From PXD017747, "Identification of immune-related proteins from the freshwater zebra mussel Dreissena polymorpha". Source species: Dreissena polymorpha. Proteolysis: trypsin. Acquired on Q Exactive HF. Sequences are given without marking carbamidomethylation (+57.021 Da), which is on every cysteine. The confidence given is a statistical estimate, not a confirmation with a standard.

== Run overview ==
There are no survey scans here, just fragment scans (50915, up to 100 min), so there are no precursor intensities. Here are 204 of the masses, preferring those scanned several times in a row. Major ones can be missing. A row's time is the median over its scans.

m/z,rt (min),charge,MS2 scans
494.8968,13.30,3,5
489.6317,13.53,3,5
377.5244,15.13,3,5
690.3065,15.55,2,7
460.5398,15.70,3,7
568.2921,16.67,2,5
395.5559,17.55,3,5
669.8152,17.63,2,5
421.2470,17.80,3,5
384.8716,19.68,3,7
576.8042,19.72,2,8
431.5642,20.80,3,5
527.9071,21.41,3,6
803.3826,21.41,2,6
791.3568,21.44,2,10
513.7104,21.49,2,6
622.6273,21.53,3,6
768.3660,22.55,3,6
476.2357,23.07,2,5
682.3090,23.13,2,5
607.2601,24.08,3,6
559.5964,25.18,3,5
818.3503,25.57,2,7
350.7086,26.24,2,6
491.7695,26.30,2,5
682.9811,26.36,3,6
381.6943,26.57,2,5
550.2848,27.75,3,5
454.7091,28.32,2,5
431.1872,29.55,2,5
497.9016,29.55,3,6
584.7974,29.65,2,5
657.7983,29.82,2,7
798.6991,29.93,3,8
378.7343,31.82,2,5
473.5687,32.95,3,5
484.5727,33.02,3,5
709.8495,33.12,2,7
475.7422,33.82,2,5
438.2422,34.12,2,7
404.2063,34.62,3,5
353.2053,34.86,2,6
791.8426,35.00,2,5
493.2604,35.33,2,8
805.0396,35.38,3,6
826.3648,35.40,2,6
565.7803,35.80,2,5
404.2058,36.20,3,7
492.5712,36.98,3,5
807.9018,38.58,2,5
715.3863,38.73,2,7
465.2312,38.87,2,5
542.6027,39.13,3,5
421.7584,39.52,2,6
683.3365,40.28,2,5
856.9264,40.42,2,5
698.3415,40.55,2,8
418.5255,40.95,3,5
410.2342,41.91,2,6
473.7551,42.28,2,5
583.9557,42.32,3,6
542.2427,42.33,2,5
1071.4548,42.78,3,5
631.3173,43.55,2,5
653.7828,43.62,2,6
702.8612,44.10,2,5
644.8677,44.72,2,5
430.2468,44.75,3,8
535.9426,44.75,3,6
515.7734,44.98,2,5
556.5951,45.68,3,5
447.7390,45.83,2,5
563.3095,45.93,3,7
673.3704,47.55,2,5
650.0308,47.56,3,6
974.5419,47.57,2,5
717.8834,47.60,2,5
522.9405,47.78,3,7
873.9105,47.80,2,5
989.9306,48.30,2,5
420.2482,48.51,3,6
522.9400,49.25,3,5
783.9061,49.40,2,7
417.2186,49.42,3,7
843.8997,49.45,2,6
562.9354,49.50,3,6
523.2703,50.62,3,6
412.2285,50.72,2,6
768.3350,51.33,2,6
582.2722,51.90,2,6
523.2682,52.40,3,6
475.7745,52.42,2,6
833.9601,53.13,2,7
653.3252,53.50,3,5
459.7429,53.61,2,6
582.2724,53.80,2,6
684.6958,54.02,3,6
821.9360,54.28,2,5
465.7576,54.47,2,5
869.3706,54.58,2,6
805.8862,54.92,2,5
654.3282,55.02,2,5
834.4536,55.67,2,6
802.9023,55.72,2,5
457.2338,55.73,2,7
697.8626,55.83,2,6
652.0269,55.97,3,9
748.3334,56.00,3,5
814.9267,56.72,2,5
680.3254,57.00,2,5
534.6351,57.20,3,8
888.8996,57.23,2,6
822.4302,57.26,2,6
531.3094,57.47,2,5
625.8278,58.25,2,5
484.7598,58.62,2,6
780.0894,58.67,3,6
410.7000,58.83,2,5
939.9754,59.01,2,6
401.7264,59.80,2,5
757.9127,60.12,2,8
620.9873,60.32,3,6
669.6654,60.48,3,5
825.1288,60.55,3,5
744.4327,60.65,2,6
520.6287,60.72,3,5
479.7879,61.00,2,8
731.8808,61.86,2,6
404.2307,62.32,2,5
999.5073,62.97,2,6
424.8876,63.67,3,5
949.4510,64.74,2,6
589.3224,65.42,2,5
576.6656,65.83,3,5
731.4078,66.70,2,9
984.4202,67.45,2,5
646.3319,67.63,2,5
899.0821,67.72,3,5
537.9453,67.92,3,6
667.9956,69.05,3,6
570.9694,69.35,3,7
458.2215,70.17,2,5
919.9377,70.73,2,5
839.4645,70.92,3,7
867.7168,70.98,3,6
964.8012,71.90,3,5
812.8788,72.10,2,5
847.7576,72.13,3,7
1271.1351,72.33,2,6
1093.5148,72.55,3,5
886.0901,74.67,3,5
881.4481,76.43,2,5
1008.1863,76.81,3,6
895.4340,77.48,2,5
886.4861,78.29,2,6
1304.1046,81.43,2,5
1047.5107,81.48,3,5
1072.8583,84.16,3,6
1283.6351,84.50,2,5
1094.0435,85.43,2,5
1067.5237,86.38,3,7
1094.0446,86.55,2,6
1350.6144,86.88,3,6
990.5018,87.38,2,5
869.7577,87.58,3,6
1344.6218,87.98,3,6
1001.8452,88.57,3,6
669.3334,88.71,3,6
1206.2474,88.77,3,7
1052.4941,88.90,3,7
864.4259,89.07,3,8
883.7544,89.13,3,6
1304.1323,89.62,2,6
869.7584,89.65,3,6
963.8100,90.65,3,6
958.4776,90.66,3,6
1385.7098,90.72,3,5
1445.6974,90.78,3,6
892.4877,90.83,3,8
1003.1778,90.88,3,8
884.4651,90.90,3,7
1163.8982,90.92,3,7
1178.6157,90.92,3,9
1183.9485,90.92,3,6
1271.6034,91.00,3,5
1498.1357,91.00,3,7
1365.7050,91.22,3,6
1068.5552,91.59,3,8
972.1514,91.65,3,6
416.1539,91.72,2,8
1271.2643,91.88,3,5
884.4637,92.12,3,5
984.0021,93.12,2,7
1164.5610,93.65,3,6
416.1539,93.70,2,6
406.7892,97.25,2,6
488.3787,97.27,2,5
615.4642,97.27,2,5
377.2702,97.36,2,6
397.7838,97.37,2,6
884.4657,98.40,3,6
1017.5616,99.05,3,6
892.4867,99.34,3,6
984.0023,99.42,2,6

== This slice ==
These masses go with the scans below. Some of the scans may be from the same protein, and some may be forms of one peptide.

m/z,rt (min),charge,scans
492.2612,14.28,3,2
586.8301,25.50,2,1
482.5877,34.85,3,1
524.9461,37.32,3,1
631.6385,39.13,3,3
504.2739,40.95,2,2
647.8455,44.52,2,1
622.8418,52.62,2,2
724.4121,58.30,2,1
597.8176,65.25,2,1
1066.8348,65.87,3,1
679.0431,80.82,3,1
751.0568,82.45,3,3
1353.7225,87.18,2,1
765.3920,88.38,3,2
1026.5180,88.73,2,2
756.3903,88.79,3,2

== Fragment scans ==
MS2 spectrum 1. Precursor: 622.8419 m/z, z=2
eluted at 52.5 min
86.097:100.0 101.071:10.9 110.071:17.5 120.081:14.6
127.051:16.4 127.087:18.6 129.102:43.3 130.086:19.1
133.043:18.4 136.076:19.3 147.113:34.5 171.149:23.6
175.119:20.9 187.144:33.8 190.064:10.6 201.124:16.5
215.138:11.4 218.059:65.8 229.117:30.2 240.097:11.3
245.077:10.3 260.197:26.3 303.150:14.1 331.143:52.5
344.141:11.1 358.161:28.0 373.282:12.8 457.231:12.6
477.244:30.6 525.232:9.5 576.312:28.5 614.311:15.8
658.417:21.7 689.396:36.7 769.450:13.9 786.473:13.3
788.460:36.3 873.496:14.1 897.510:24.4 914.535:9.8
Candidate: CGLQQGDIILK
Conf.: strong, 90%
Alternative assignments: none
What each peak is:
86.097:100.0(immonium L/I) 101.071:10.9(immonium Q) 110.071:17.5(unknown) 120.081:14.6(unknown)
127.051:16.4(unknown) 127.087:18.6(unknown) 129.102:43.3(y1-H2O) 130.086:19.1(y1-NH3)
133.043:18.4(a1) 136.076:19.3(unknown) 147.113:34.5(y1) 171.149:23.6(unknown)
175.119:20.9(unknown) 187.144:33.8(unknown) 190.064:10.6(a2) 201.124:16.5(int(DI-CO))
215.138:11.4(unknown) 218.059:65.8(b2) 229.117:30.2(int(DI)) 240.097:11.3(unknown)
245.077:10.3(unknown) 260.197:26.3(y2) 303.150:14.1(a3) 331.143:52.5(b3)
344.141:11.1(unknown) 358.161:28.0(unknown) 373.282:12.8(y3) 457.231:12.6(unknown)
477.244:30.6(unknown) 525.232:9.5(unknown) 576.312:28.5(unknown) 614.311:15.8(unknown)
658.417:21.7(y6) 689.396:36.7(unknown) 769.450:13.9(y7-NH3) 786.473:13.3(y7)
788.460:36.3(unknown) 873.496:14.1(unknown) 897.510:24.4(y8-NH3) 914.535:9.8(y8)

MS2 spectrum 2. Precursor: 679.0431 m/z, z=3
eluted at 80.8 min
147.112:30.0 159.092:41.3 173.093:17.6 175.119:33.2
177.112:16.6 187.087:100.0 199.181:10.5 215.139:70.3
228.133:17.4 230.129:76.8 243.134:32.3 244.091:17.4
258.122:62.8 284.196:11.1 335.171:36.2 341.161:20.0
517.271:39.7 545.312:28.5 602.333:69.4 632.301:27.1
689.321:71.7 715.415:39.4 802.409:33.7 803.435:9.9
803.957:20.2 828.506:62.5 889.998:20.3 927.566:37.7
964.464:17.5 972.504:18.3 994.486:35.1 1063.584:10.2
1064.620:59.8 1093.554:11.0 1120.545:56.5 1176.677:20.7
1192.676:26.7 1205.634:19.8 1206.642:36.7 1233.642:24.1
Candidate: AWTALNSVQHVLLGPLGMK
Conf.: very strong, 99%
Alternative assignments: none
What each peak is:
147.112:30.0(y1) 159.092:41.3(immonium W) 173.093:17.6(int(TA)) 175.119:33.2(unknown)
177.112:16.6(unknown) 187.087:100.0(unknown) 199.181:10.5(unknown) 215.139:70.3(unknown)
228.133:17.4(int(LN)) 230.129:76.8(a2) 243.134:32.3(unknown) 244.091:17.4(unknown)
258.122:62.8(b2) 284.196:11.1(int(LLG)) 335.171:36.2(y3) 341.161:20.0(b3-H2O)
517.271:39.7(unknown) 545.312:28.5(y5) 602.333:69.4(y6) 632.301:27.1(unknown)
689.321:71.7(unknown) 715.415:39.4(y7) 802.409:33.7(unknown) 803.435:9.9(unknown)
803.957:20.2(unknown) 828.506:62.5(y8) 889.998:20.3(unknown) 927.566:37.7(y9)
964.464:17.5(unknown) 972.504:18.3(unknown) 994.486:35.1(unknown) 1063.584:10.2(unknown)
1064.620:59.8(y10) 1093.554:11.0(unknown) 1120.545:56.5(unknown) 1176.677:20.7(unknown)
1192.676:26.7(y11) 1205.634:19.8(unknown) 1206.642:36.7(unknown) 1233.642:24.1(unknown)

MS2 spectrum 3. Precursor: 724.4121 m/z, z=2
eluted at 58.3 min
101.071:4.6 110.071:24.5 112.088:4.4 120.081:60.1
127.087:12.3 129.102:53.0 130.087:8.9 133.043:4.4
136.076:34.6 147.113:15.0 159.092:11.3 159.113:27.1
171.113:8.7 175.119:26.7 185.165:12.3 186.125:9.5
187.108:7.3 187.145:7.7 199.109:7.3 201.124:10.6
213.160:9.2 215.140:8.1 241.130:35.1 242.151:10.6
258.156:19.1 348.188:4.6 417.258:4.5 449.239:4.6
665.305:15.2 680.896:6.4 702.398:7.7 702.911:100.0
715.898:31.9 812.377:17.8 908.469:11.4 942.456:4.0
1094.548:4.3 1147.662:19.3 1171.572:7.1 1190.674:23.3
Candidate: no peptide assigned

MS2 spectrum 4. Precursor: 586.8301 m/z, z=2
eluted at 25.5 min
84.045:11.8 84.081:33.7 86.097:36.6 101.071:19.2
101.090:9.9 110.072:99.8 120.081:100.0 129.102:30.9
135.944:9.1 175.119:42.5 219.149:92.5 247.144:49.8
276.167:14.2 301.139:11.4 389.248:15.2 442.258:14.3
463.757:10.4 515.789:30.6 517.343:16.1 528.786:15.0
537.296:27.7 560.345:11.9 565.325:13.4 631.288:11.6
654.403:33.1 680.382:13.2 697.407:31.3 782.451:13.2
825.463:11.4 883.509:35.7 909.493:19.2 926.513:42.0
Candidate: VFTQHK[Carbamyl]LTR
Conf.: moderate, 80%
Alternative assignments: none
What each peak is:
84.045:11.8(immonium Q-NH3) 84.081:33.7(unknown) 86.097:36.6(immonium L/I) 101.071:19.2(immonium Q)
101.090:9.9(unknown) 110.072:99.8(immonium H) 120.081:100.0(immonium F) 129.102:30.9(unknown)
135.944:9.1(unknown) 175.119:42.5(y1) 219.149:92.5(a2) 247.144:49.8(b2)
276.167:14.2(y2) 301.139:11.4(unknown) 389.248:15.2(y3) 442.258:14.3(unknown)
463.757:10.4(y7++) 515.789:30.6(unknown) 517.343:16.1(unknown) 528.786:15.0(y8-NH3++)
537.296:27.7(y8++) 560.345:11.9(y4) 565.325:13.4(unknown) 631.288:11.6(unknown)
654.403:33.1(unknown) 680.382:13.2(y5-NH3) 697.407:31.3(y5) 782.451:13.2(unknown)
825.463:11.4(y6) 883.509:35.7(unknown) 909.493:19.2(y7-NH3) 926.513:42.0(y7)

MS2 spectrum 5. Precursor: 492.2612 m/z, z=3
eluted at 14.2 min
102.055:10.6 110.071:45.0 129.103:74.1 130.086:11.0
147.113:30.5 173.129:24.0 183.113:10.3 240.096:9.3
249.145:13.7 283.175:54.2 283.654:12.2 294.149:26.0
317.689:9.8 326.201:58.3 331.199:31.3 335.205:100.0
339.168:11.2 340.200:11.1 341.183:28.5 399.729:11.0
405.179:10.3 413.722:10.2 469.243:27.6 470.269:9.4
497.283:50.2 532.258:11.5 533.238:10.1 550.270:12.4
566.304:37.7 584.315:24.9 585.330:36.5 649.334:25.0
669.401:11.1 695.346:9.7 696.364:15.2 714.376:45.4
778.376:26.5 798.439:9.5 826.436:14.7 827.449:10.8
Candidate: RKPDSIEVQQM[Oxidation]K
Conf.: very strong, 99%
Alternative assignments: none
What each peak is:
102.055:10.6(immonium E) 110.071:45.0(unknown) 129.103:74.1(y1-H2O) 130.086:11.0(y1-NH3)
147.113:30.5(y1) 173.129:24.0(unknown) 183.113:10.3(unknown) 240.096:9.3(unknown)
249.145:13.7(b4++) 283.175:54.2(unknown) 283.654:12.2(b5-H2O++) 294.149:26.0(y2)
317.689:9.8(unknown) 326.201:58.3(unknown) 331.199:31.3(unknown) 335.205:100.0(unknown)
339.168:11.2(unknown) 340.200:11.1(b6-H2O++) 341.183:28.5(int(KPD)) 399.729:11.0(unknown)
405.179:10.3(y3-NH3) 413.722:10.2(b7++) 469.243:27.6(unknown) 470.269:9.4(unknown)
497.283:50.2(b4) 532.258:11.5(y4-H2O) 533.238:10.1(y4-NH3) 550.270:12.4(y4)
566.304:37.7(b5-H2O) 584.315:24.9(b5) 585.330:36.5(unknown) 649.334:25.0(y5)
669.401:11.1(unknown) 695.346:9.7(unknown) 696.364:15.2(unknown) 714.376:45.4(y6-CH4SO)
778.376:26.5(y6) 798.439:9.5(unknown) 826.436:14.7(b7) 827.449:10.8(unknown)

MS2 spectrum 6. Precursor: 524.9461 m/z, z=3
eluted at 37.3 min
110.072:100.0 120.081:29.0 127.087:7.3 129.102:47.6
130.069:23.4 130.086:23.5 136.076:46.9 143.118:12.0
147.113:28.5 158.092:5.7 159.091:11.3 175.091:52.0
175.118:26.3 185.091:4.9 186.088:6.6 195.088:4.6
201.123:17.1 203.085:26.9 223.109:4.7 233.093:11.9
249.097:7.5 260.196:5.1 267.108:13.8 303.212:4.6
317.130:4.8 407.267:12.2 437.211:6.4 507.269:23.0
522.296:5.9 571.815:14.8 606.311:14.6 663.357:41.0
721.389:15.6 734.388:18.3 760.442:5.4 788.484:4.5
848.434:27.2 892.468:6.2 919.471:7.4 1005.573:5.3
Candidate: MAVEHIQNKDFLK
Conf.: very strong, 99%
Alternative assignments: none
What each peak is:
110.072:100.0(immonium H) 120.081:29.0(immonium F) 127.087:7.3(unknown) 129.102:47.6(y1-H2O)
130.069:23.4(unknown) 130.086:23.5(y1-NH3) 136.076:46.9(unknown) 143.118:12.0(unknown)
147.113:28.5(y1) 158.092:5.7(unknown) 159.091:11.3(unknown) 175.091:52.0(a2)
175.118:26.3(unknown) 185.091:4.9(unknown) 186.088:6.6(unknown) 195.088:4.6(unknown)
201.123:17.1(unknown) 203.085:26.9(b2) 223.109:4.7(unknown) 233.093:11.9(unknown)
249.097:7.5(int(EH-H2O)) 260.196:5.1(y2) 267.108:13.8(int(EH)) 303.212:4.6(unknown)
317.130:4.8(unknown) 407.267:12.2(y3) 437.211:6.4(unknown) 507.269:23.0(unknown)
522.296:5.9(y4) 571.815:14.8(y9++) 606.311:14.6(unknown) 663.357:41.0(unknown)
721.389:15.6(y12++) 734.388:18.3(unknown) 760.442:5.4(unknown) 788.484:4.5(unknown)
848.434:27.2(unknown) 892.468:6.2(unknown) 919.471:7.4(unknown) 1005.573:5.3(y8)

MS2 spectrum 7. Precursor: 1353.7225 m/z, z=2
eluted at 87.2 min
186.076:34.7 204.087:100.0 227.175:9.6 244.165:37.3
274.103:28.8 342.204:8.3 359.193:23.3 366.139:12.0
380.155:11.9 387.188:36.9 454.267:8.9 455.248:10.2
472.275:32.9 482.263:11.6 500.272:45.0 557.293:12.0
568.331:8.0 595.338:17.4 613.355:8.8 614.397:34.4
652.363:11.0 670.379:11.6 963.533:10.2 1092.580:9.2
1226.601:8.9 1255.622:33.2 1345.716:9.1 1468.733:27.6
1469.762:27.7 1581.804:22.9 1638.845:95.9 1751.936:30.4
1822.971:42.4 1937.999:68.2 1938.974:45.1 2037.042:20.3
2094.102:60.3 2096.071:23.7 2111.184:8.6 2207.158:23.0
Candidate: GTDLLLGVDALGLNVYEFSDRLTPK
Conf.: very strong, 99%
Alternative assignments: none
What each peak is:
186.076:34.7(unknown) 204.087:100.0(unknown) 227.175:9.6(int(LL)) 244.165:37.3(y2)
274.103:28.8(b3) 342.204:8.3(int(DLL)) 359.193:23.3(a4) 366.139:12.0(unknown)
380.155:11.9(unknown) 387.188:36.9(b4) 454.267:8.9(unknown) 455.248:10.2(unknown)
472.275:32.9(a5) 482.263:11.6(b5-H2O) 500.272:45.0(b5) 557.293:12.0(unknown)
568.331:8.0(unknown) 595.338:17.4(b6-H2O) 613.355:8.8(b6) 614.397:34.4(y5)
652.363:11.0(b7-H2O) 670.379:11.6(b7) 963.533:10.2(y8) 1092.580:9.2(y9)
1226.601:8.9(unknown) 1255.622:33.2(y10) 1345.716:9.1(unknown) 1468.733:27.6(y12)
1469.762:27.7(unknown) 1581.804:22.9(y13) 1638.845:95.9(y14) 1751.936:30.4(y15)
1822.971:42.4(y16) 1937.999:68.2(y17) 1938.974:45.1(unknown) 2037.042:20.3(y18)
2094.102:60.3(y19) 2096.071:23.7(unknown) 2111.184:8.6(unknown) 2207.158:23.0(y20)

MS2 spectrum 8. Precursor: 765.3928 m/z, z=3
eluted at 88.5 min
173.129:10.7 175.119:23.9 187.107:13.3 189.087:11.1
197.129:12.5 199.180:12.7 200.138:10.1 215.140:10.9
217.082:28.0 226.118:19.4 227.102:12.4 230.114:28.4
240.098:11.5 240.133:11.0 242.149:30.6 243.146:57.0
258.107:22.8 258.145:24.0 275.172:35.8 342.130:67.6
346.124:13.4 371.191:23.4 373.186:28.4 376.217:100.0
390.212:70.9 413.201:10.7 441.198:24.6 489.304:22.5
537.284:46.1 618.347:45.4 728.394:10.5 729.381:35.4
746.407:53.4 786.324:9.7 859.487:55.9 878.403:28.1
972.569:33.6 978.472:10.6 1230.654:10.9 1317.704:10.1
Candidate: AK[Carbamyl]FFPEDVSEELIQEITQK
Conf.: moderate, 75%
Alternative assignments: [Carbamyl]-AKFFPEDVSEELIQEITQK (very weak, 10%)
The doubt is over which residue is modified.
What each peak is under the best match:
173.129:10.7(unknown) 175.119:23.9(unknown) 187.107:13.3(int(VS)) 189.087:11.1(int(SE-CO))
197.129:12.5(int(IT-H2O)) 199.180:12.7(unknown) 200.138:10.1(unknown) 215.140:10.9(int(IT))
217.082:28.0(int(SE)) 226.118:19.4(b2-NH3) 227.102:12.4(int(PE)) 230.114:28.4(int(TQ))
240.098:11.5(int(QE-H2O)) 240.133:11.0(unknown) 242.149:30.6(int(IQ)) 243.146:57.0(b2)
258.107:22.8(int(QE)) 258.145:24.0(y2-NH3) 275.172:35.8(y2) 342.130:67.6(int(PED))
346.124:13.4(int(SEE)) 371.191:23.4(int(IQE)) 373.186:28.4(b3-NH3) 376.217:100.0(y3)
390.212:70.9(b3) 413.201:10.7(unknown) 441.198:24.6(int(PEDV)) 489.304:22.5(y4)
537.284:46.1(b4) 618.347:45.4(y5) 728.394:10.5(y6-H2O) 729.381:35.4(y6-NH3)
746.407:53.4(y6) 786.324:9.7(unknown) 859.487:55.9(y7) 878.403:28.1(b7)
972.569:33.6(y8) 978.472:10.6(unknown) 1230.654:10.9(y10) 1317.704:10.1(y11)

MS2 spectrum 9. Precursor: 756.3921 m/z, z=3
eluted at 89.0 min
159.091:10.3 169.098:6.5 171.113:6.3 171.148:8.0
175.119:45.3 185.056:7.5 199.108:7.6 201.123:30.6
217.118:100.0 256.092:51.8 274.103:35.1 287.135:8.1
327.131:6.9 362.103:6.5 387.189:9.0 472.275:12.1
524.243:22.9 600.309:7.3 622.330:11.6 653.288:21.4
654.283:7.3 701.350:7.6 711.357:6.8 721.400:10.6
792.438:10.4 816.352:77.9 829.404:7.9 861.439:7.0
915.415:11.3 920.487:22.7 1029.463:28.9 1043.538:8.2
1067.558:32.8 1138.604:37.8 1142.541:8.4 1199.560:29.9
Compared with scan 7, the neutral mass is about 439.28 Da lighter. Shared peaks include that scan's b3 and b4. Moved by the same mass: that scan's y5 to 175.119 (y1 here), y9 to 653.288 (y5 here), y10 to 816.352 (y6 here), y12 to 1029.463 (y8 here), y13 to 1142.541 (y9 here).
Candidate: GTDLLLGVDALGLNVYEFSDR
Conf.: very strong, 99%
Alternative assignments: none
What each peak is:
159.091:10.3(unknown) 169.098:6.5(unknown) 171.113:6.3(int(LG)) 171.148:8.0(unknown)
175.119:45.3(y1) 185.056:7.5(unknown) 199.108:7.6(unknown) 201.123:30.6(unknown)
217.118:100.0(unknown) 256.092:51.8(b3-H2O) 274.103:35.1(b3) 287.135:8.1(unknown)
327.131:6.9(unknown) 362.103:6.5(unknown) 387.189:9.0(b4) 472.275:12.1(unknown)
524.243:22.9(y4) 600.309:7.3(unknown) 622.330:11.6(unknown) 653.288:21.4(y5)
654.283:7.3(unknown) 701.350:7.6(unknown) 711.357:6.8(unknown) 721.400:10.6(unknown)
792.438:10.4(unknown) 816.352:77.9(y6) 829.404:7.9(unknown) 861.439:7.0(unknown)
915.415:11.3(y7) 920.487:22.7(unknown) 1029.463:28.9(y8) 1043.538:8.2(unknown)
1067.558:32.8(unknown) 1138.604:37.8(unknown) 1142.541:8.4(y9) 1199.560:29.9(y10)

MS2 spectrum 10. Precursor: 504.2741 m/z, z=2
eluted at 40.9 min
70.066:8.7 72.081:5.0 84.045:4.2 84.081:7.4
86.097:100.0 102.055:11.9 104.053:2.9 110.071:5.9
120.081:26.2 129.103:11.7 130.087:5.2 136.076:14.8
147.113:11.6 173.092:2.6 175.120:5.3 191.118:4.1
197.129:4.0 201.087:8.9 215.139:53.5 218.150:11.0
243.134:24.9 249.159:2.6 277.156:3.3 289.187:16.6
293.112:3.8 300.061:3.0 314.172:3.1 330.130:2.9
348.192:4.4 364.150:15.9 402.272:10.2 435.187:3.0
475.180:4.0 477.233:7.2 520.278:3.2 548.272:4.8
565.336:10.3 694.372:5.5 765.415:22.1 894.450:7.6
Candidate: LEAEYLAAK
Conf.: very strong, 99%
Alternative assignments: none
What each peak is:
70.066:8.7(unknown) 72.081:5.0(unknown) 84.045:4.2(immonium E-H2O) 84.081:7.4(immonium K-NH3)
86.097:100.0(immonium L/I) 102.055:11.9(immonium E) 104.053:2.9(unknown) 110.071:5.9(unknown)
120.081:26.2(unknown) 129.103:11.7(y1-H2O) 130.087:5.2(y1-NH3) 136.076:14.8(immonium Y)
147.113:11.6(y1) 173.092:2.6(int(EA-CO)) 175.120:5.3(unknown) 191.118:4.1(unknown)
197.129:4.0(unknown) 201.087:8.9(int(EA)) 215.139:53.5(a2) 218.150:11.0(y2)
243.134:24.9(b2) 249.159:2.6(int(YL-CO)) 277.156:3.3(int(YL)) 289.187:16.6(y3)
293.112:3.8(int(EY)) 300.061:3.0(unknown) 314.172:3.1(b3) 330.130:2.9(int(EAE))
348.192:4.4(int(YLA)) 364.150:15.9(int(AEY)) 402.272:10.2(y4) 435.187:3.0(unknown)
475.180:4.0(unknown) 477.233:7.2(int(AEYL)) 520.278:3.2(unknown) 548.272:4.8(unknown)
565.336:10.3(y5) 694.372:5.5(y6) 765.415:22.1(y7) 894.450:7.6(y8)

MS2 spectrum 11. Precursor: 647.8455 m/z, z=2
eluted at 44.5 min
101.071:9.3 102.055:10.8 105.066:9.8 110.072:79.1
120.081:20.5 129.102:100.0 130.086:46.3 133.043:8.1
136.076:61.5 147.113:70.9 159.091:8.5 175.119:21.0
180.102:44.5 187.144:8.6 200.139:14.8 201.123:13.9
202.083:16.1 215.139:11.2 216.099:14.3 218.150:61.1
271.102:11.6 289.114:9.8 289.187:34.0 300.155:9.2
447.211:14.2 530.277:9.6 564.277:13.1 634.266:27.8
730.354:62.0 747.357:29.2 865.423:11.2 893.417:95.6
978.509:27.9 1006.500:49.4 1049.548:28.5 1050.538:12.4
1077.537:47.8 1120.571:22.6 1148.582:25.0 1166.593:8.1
Compared with scan 10, this peptide measures about 287.14 Da heavier. Shared peaks include that scan's y1, y2 and y3. Shifted by that mass: that scan's b2 to 530.277 (b4 here).
Candidate: MRLEAEYLAAK
Conf.: very strong, 99%
Alternative assignments: none
What each peak is:
101.071:9.3(unknown) 102.055:10.8(immonium E) 105.066:9.8(unknown) 110.072:79.1(unknown)
120.081:20.5(unknown) 129.102:100.0(y1-H2O) 130.086:46.3(y1-NH3) 133.043:8.1(unknown)
136.076:61.5(immonium Y) 147.113:70.9(y1) 159.091:8.5(unknown) 175.119:21.0(unknown)
180.102:44.5(unknown) 187.144:8.6(unknown) 200.139:14.8(y2-H2O) 201.123:13.9(y2-NH3)
202.083:16.1(unknown) 215.139:11.2(unknown) 216.099:14.3(unknown) 218.150:61.1(y2)
271.102:11.6(unknown) 289.114:9.8(unknown) 289.187:34.0(y3) 300.155:9.2(unknown)
447.211:14.2(b7++) 530.277:9.6(b4) 564.277:13.1(unknown) 634.266:27.8(unknown)
730.354:62.0(b6) 747.357:29.2(unknown) 865.423:11.2(a7) 893.417:95.6(b7)
978.509:27.9(a8) 1006.500:49.4(b8) 1049.548:28.5(a9) 1050.538:12.4(unknown)
1077.537:47.8(b9) 1120.571:22.6(unknown) 1148.582:25.0(b10) 1166.593:8.1(unknown)

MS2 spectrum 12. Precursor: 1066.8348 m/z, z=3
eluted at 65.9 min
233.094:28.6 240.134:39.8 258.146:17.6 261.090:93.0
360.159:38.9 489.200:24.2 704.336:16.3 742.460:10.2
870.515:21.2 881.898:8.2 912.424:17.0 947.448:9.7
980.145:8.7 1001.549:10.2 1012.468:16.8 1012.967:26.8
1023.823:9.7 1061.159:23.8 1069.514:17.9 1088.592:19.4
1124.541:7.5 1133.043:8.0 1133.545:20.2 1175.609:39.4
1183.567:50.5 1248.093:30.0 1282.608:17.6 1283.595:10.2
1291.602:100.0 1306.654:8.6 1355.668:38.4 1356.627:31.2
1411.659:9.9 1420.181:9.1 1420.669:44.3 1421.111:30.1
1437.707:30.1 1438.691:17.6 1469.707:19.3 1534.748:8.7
Candidate: MEVEKSETQLAERDDMMSSMQAQLALAR
Conf.: very strong, 99%
Alternative assignments: none
What each peak is:
233.094:28.6(a2) 240.134:39.8(int(EK-H2O)) 258.146:17.6(int(EK)) 261.090:93.0(b2)
360.159:38.9(b3) 489.200:24.2(b4) 704.336:16.3(b6) 742.460:10.2(y7)
870.515:21.2(y8) 881.898:8.2(unknown) 912.424:17.0(y16++) 947.448:9.7(unknown)
980.145:8.7(y26+++) 1001.549:10.2(y9) 1012.468:16.8(y18++) 1012.967:26.8(y18++ isotope)
1023.823:9.7(unknown) 1061.159:23.8(p-NH3+++) 1069.514:17.9(unknown) 1088.592:19.4(y10)
1124.541:7.5(y20-NH3++) 1133.043:8.0(y20++) 1133.545:20.2(y20++ isotope) 1175.609:39.4(y11)
1183.567:50.5(y21++) 1248.093:30.0(y22++) 1282.608:17.6(y23-H2O++) 1283.595:10.2(unknown)
1291.602:100.0(y23++) 1306.654:8.6(y12) 1355.668:38.4(y24++) 1356.627:31.2(unknown)
1411.659:9.9(y25-NH3++) 1420.181:9.1(y25++) 1420.669:44.3(y13-NH3) 1421.111:30.1(unknown)
1437.707:30.1(y13) 1438.691:17.6(unknown) 1469.707:19.3(y26++) 1534.748:8.7(unknown)

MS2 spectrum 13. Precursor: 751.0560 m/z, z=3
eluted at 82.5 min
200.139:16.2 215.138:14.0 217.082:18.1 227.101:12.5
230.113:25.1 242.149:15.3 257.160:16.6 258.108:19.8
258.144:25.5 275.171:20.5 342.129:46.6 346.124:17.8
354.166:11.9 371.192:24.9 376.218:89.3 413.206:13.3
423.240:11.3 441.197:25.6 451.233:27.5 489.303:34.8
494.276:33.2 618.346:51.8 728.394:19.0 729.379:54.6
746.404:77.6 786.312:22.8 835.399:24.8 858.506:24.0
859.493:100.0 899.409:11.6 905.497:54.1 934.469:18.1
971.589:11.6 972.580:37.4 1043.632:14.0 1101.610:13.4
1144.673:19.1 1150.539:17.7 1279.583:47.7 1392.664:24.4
Candidate: AKFFPEDVSEELIQEITQK
Conf.: very strong, 99%
Alternative assignments: none
What each peak is:
200.139:16.2(b2) 215.138:14.0(int(IT)) 217.082:18.1(int(SE)) 227.101:12.5(int(PE))
230.113:25.1(int(TQ)) 242.149:15.3(int(IQ)) 257.160:16.6(y2-H2O) 258.108:19.8(int(QE))
258.144:25.5(y2-NH3) 275.171:20.5(y2) 342.129:46.6(int(PED)) 346.124:17.8(int(SEE))
354.166:11.9(unknown) 371.192:24.9(int(IQE)) 376.218:89.3(y3) 413.206:13.3(unknown)
423.240:11.3(int(KFF)) 441.197:25.6(int(PEDV)) 451.233:27.5(unknown) 489.303:34.8(y4)
494.276:33.2(b4) 618.346:51.8(y5) 728.394:19.0(y6-H2O) 729.379:54.6(y6-NH3)
746.404:77.6(y6) 786.312:22.8(unknown) 835.399:24.8(b7) 858.506:24.0(unknown)
859.493:100.0(y7) 899.409:11.6(unknown) 905.497:54.1(unknown) 934.469:18.1(b8)
971.589:11.6(unknown) 972.580:37.4(y8) 1043.632:14.0(unknown) 1101.610:13.4(y9)
1144.673:19.1(unknown) 1150.539:17.7(b10) 1279.583:47.7(b11) 1392.664:24.4(b12)

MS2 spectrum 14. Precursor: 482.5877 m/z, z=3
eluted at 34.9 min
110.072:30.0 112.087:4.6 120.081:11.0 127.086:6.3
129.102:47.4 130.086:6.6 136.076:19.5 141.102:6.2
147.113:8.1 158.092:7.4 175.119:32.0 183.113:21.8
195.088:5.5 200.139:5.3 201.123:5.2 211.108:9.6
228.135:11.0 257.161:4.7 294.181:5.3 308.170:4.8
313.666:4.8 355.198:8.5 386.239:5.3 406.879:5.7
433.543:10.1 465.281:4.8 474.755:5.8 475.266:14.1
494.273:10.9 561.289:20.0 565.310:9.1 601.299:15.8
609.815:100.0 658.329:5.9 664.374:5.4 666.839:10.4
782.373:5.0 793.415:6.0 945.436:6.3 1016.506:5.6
Candidate: INPGDREVAGYVR
Conf.: very strong, 99%
Alternative assignments: none
What each peak is:
110.072:30.0(unknown) 112.087:4.6(immonium R-NH3) 120.081:11.0(unknown) 127.086:6.3(unknown)
129.102:47.4(unknown) 130.086:6.6(unknown) 136.076:19.5(immonium Y) 141.102:6.2(unknown)
147.113:8.1(unknown) 158.092:7.4(y1-NH3) 175.119:32.0(y1) 183.113:21.8(unknown)
195.088:5.5(unknown) 200.139:5.3(a2) 201.123:5.2(unknown) 211.108:9.6(b2-NH3)
228.135:11.0(b2) 257.161:4.7(y2-NH3) 294.181:5.3(unknown) 308.170:4.8(unknown)
313.666:4.8(unknown) 355.198:8.5(unknown) 386.239:5.3(unknown) 406.879:5.7(y11+++)
433.543:10.1(unknown) 465.281:4.8(unknown) 474.755:5.8(unknown) 475.266:14.1(y8++)
494.273:10.9(y4) 561.289:20.0(y10++) 565.310:9.1(y5) 601.299:15.8(y11-NH3++)
609.815:100.0(y11++) 658.329:5.9(y12-NH3++) 664.374:5.4(y6) 666.839:10.4(y12++)
782.373:5.0(b7) 793.415:6.0(y7) 945.436:6.3(unknown) 1016.506:5.6(unknown)

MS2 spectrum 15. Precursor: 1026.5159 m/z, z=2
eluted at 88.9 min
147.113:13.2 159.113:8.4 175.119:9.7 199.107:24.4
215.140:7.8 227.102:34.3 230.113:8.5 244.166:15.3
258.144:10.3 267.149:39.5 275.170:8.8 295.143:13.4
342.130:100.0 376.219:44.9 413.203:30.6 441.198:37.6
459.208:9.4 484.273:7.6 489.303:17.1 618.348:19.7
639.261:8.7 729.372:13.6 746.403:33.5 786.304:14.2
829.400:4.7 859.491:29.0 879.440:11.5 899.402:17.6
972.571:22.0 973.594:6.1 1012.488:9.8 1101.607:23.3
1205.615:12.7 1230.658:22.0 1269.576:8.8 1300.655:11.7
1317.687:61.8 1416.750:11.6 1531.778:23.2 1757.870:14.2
Compared with scan 13, the neutral mass is about 199.13 Da lighter. Recurring here: scan 13's y2, y3, y4, y5, y6, y7, y8 and y9. Shifted by that mass: that scan's b4 to 295.143 (b2 here).
Candidate: FFPEDVSEELIQEITQK
Conf.: very strong, 99%
Alternative assignments: none
What each peak is:
147.113:13.2(y1) 159.113:8.4(unknown) 175.119:9.7(unknown) 199.107:24.4(int(PE-CO))
215.140:7.8(int(IT)) 227.102:34.3(int(PE)) 230.113:8.5(int(TQ)) 244.166:15.3(unknown)
258.144:10.3(y2-NH3) 267.149:39.5(a2) 275.170:8.8(y2) 295.143:13.4(b2)
342.130:100.0(int(PED)) 376.219:44.9(y3) 413.203:30.6(unknown) 441.198:37.6(int(PEDV))
459.208:9.4(int(SEEL)) 484.273:7.6(int(ELIQ)) 489.303:17.1(y4) 618.348:19.7(y5)
639.261:8.7(unknown) 729.372:13.6(y6-NH3) 746.403:33.5(y6) 786.304:14.2(unknown)
829.400:4.7(unknown) 859.491:29.0(y7) 879.440:11.5(y15++) 899.402:17.6(unknown)
972.571:22.0(y8) 973.594:6.1(unknown) 1012.488:9.8(unknown) 1101.607:23.3(y9)
1205.615:12.7(unknown) 1230.658:22.0(y10) 1269.576:8.8(unknown) 1300.655:11.7(y11-NH3)
1317.687:61.8(y11) 1416.750:11.6(y12) 1531.778:23.2(y13) 1757.870:14.2(y15)

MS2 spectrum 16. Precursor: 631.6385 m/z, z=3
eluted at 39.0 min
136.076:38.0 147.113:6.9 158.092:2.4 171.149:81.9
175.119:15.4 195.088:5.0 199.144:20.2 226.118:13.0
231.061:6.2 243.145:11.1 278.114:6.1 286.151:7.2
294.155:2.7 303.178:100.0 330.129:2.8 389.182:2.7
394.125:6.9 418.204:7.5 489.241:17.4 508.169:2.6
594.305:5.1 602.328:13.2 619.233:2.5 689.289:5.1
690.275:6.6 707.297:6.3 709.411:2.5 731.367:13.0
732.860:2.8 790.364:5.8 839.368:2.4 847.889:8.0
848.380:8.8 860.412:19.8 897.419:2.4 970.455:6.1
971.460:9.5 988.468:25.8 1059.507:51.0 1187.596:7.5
Candidate: VVDDYNKAQEEIADQR
Conf.: very strong, 99%
Alternative assignments: none
What each peak is:
136.076:38.0(immonium Y) 147.113:6.9(unknown) 158.092:2.4(y1-NH3) 171.149:81.9(a2)
175.119:15.4(y1) 195.088:5.0(unknown) 199.144:20.2(b2) 226.118:13.0(unknown)
231.061:6.2(int(DD)) 243.145:11.1(int(NK)) 278.114:6.1(int(YN)) 286.151:7.2(y2-NH3)
294.155:2.7(unknown) 303.178:100.0(y2) 330.129:2.8(int(VDD)) 389.182:2.7(unknown)
394.125:6.9(int(DDY)) 418.204:7.5(y3) 489.241:17.4(y4) 508.169:2.6(int(DDYN))
594.305:5.1(y10++) 602.328:13.2(y5) 619.233:2.5(unknown) 689.289:5.1(unknown)
690.275:6.6(unknown) 707.297:6.3(unknown) 709.411:2.5(unknown) 731.367:13.0(y6)
732.860:2.8(y12++) 790.364:5.8(y13++) 839.368:2.4(y14-NH3++) 847.889:8.0(y14++)
848.380:8.8(unknown) 860.412:19.8(y7) 897.419:2.4(y15++) 970.455:6.1(y8-H2O)
971.460:9.5(unknown) 988.468:25.8(y8) 1059.507:51.0(y9) 1187.596:7.5(y10)

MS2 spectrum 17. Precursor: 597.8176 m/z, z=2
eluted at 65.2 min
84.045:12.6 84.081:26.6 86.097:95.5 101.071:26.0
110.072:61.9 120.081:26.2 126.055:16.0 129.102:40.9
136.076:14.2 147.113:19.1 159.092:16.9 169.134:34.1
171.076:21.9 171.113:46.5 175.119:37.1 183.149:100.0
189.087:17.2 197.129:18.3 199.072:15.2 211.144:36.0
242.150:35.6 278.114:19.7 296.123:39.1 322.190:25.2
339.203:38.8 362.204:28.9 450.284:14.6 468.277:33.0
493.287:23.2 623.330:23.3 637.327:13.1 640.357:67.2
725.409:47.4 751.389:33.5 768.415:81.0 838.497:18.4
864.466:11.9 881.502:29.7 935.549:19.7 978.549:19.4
Candidate: ESPLQFK[Carbamyl]FR
Conf.: strong, 90%
Alternative assignments: none
What each peak is:
84.045:12.6(immonium E-H2O) 84.081:26.6(unknown) 86.097:95.5(immonium L/I) 101.071:26.0(immonium Q)
110.072:61.9(unknown) 120.081:26.2(immonium F) 126.055:16.0(unknown) 129.102:40.9(unknown)
136.076:14.2(unknown) 147.113:19.1(unknown) 159.092:16.9(unknown) 169.134:34.1(unknown)
171.076:21.9(unknown) 171.113:46.5(unknown) 175.119:37.1(y1) 183.149:100.0(int(PL-CO))
189.087:17.2(a2) 197.129:18.3(unknown) 199.072:15.2(b2-H2O) 211.144:36.0(int(PL))
242.150:35.6(int(LQ)) 278.114:19.7(unknown) 296.123:39.1(b3-H2O) 322.190:25.2(y2)
339.203:38.8(int(PLQ)) 362.204:28.9(unknown) 450.284:14.6(unknown) 468.277:33.0(unknown)
493.287:23.2(y3) 623.330:23.3(y4-NH3) 637.327:13.1(unknown) 640.357:67.2(y4)
725.409:47.4(unknown) 751.389:33.5(y5-NH3) 768.415:81.0(y5) 838.497:18.4(unknown)
864.466:11.9(y6-NH3) 881.502:29.7(y6) 935.549:19.7(unknown) 978.549:19.4(y7)

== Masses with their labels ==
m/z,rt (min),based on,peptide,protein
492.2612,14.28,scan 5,RKPDSIEVQQM[Oxidation]K,FERM domain-containing protein (A0A9D4CQT9)
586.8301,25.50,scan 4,VFTQHK[Carbamyl]LTR (uncertain),"FERM domain-containing protein (A0A9D4CQT9), if the peptide is right"
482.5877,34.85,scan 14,INPGDREVAGYVR,Carboxypeptidase (A0A9D4C0Z6)
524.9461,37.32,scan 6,MAVEHIQNKDFLK,Carboxypeptidase (A0A9D4C0Z6)
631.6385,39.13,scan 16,VVDDYNKAQEEIADQR,FERM domain-containing protein (A0A9D4CQT9)
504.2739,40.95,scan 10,LEAEYLAAK,FERM domain-containing protein (A0A9D4CQT9)
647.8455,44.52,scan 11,MRLEAEYLAAK,FERM domain-containing protein (A0A9D4CQT9)
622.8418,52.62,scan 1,CGLQQGDIILK,PDZ and LIM domain protein Zasp (A0A9D4RGT9)
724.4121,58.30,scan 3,unknown,-
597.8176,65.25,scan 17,ESPLQFK[Carbamyl]FR,FERM domain-containing protein (A0A9D4CQT9)
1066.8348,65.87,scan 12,MEVEKSETQLAERDDMMSSMQAQLALAR,FERM domain-containing protein (A0A9D4CQT9)
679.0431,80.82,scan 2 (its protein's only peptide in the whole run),AWTALNSVQHVLLGPLGMK,Glycogen debranching enzyme C-terminal domain-containing protein (A0A9D4EF75) (rests on one peptide)
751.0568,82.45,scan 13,AKFFPEDVSEELIQEITQK,FERM domain-containing protein (A0A9D4CQT9)
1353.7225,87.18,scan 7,GTDLLLGVDALGLNVYEFSDRLTPK,FERM domain-containing protein (A0A9D4CQT9)
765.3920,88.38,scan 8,AK[Carbamyl]FFPEDVSEELIQEITQK (site uncertain),FERM domain-containing protein (A0A9D4CQT9)
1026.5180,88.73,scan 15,FFPEDVSEELIQEITQK,FERM domain-containing protein (A0A9D4CQT9)
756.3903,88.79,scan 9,GTDLLLGVDALGLNVYEFSDR,FERM domain-containing protein (A0A9D4CQT9)

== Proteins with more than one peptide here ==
- Scans 5, 7, 8, 9, 10, 11, 12, 13, 15, 16 and 17: 10 peptides of FERM domain-containing protein (DPMN_055454, A0A9D4CQT9). These scans cover residues 73-100, 213-237, 295-306, 371-386 and 408-446 of its 566 residues. Scan 4 may belong here too.
- Scans 6 and 14: 2 peptides of Carboxypeptidase (DPMN_057838, A0A9D4C0Z6). These scans cover residues 277-289 and 425-437 of its 477 residues.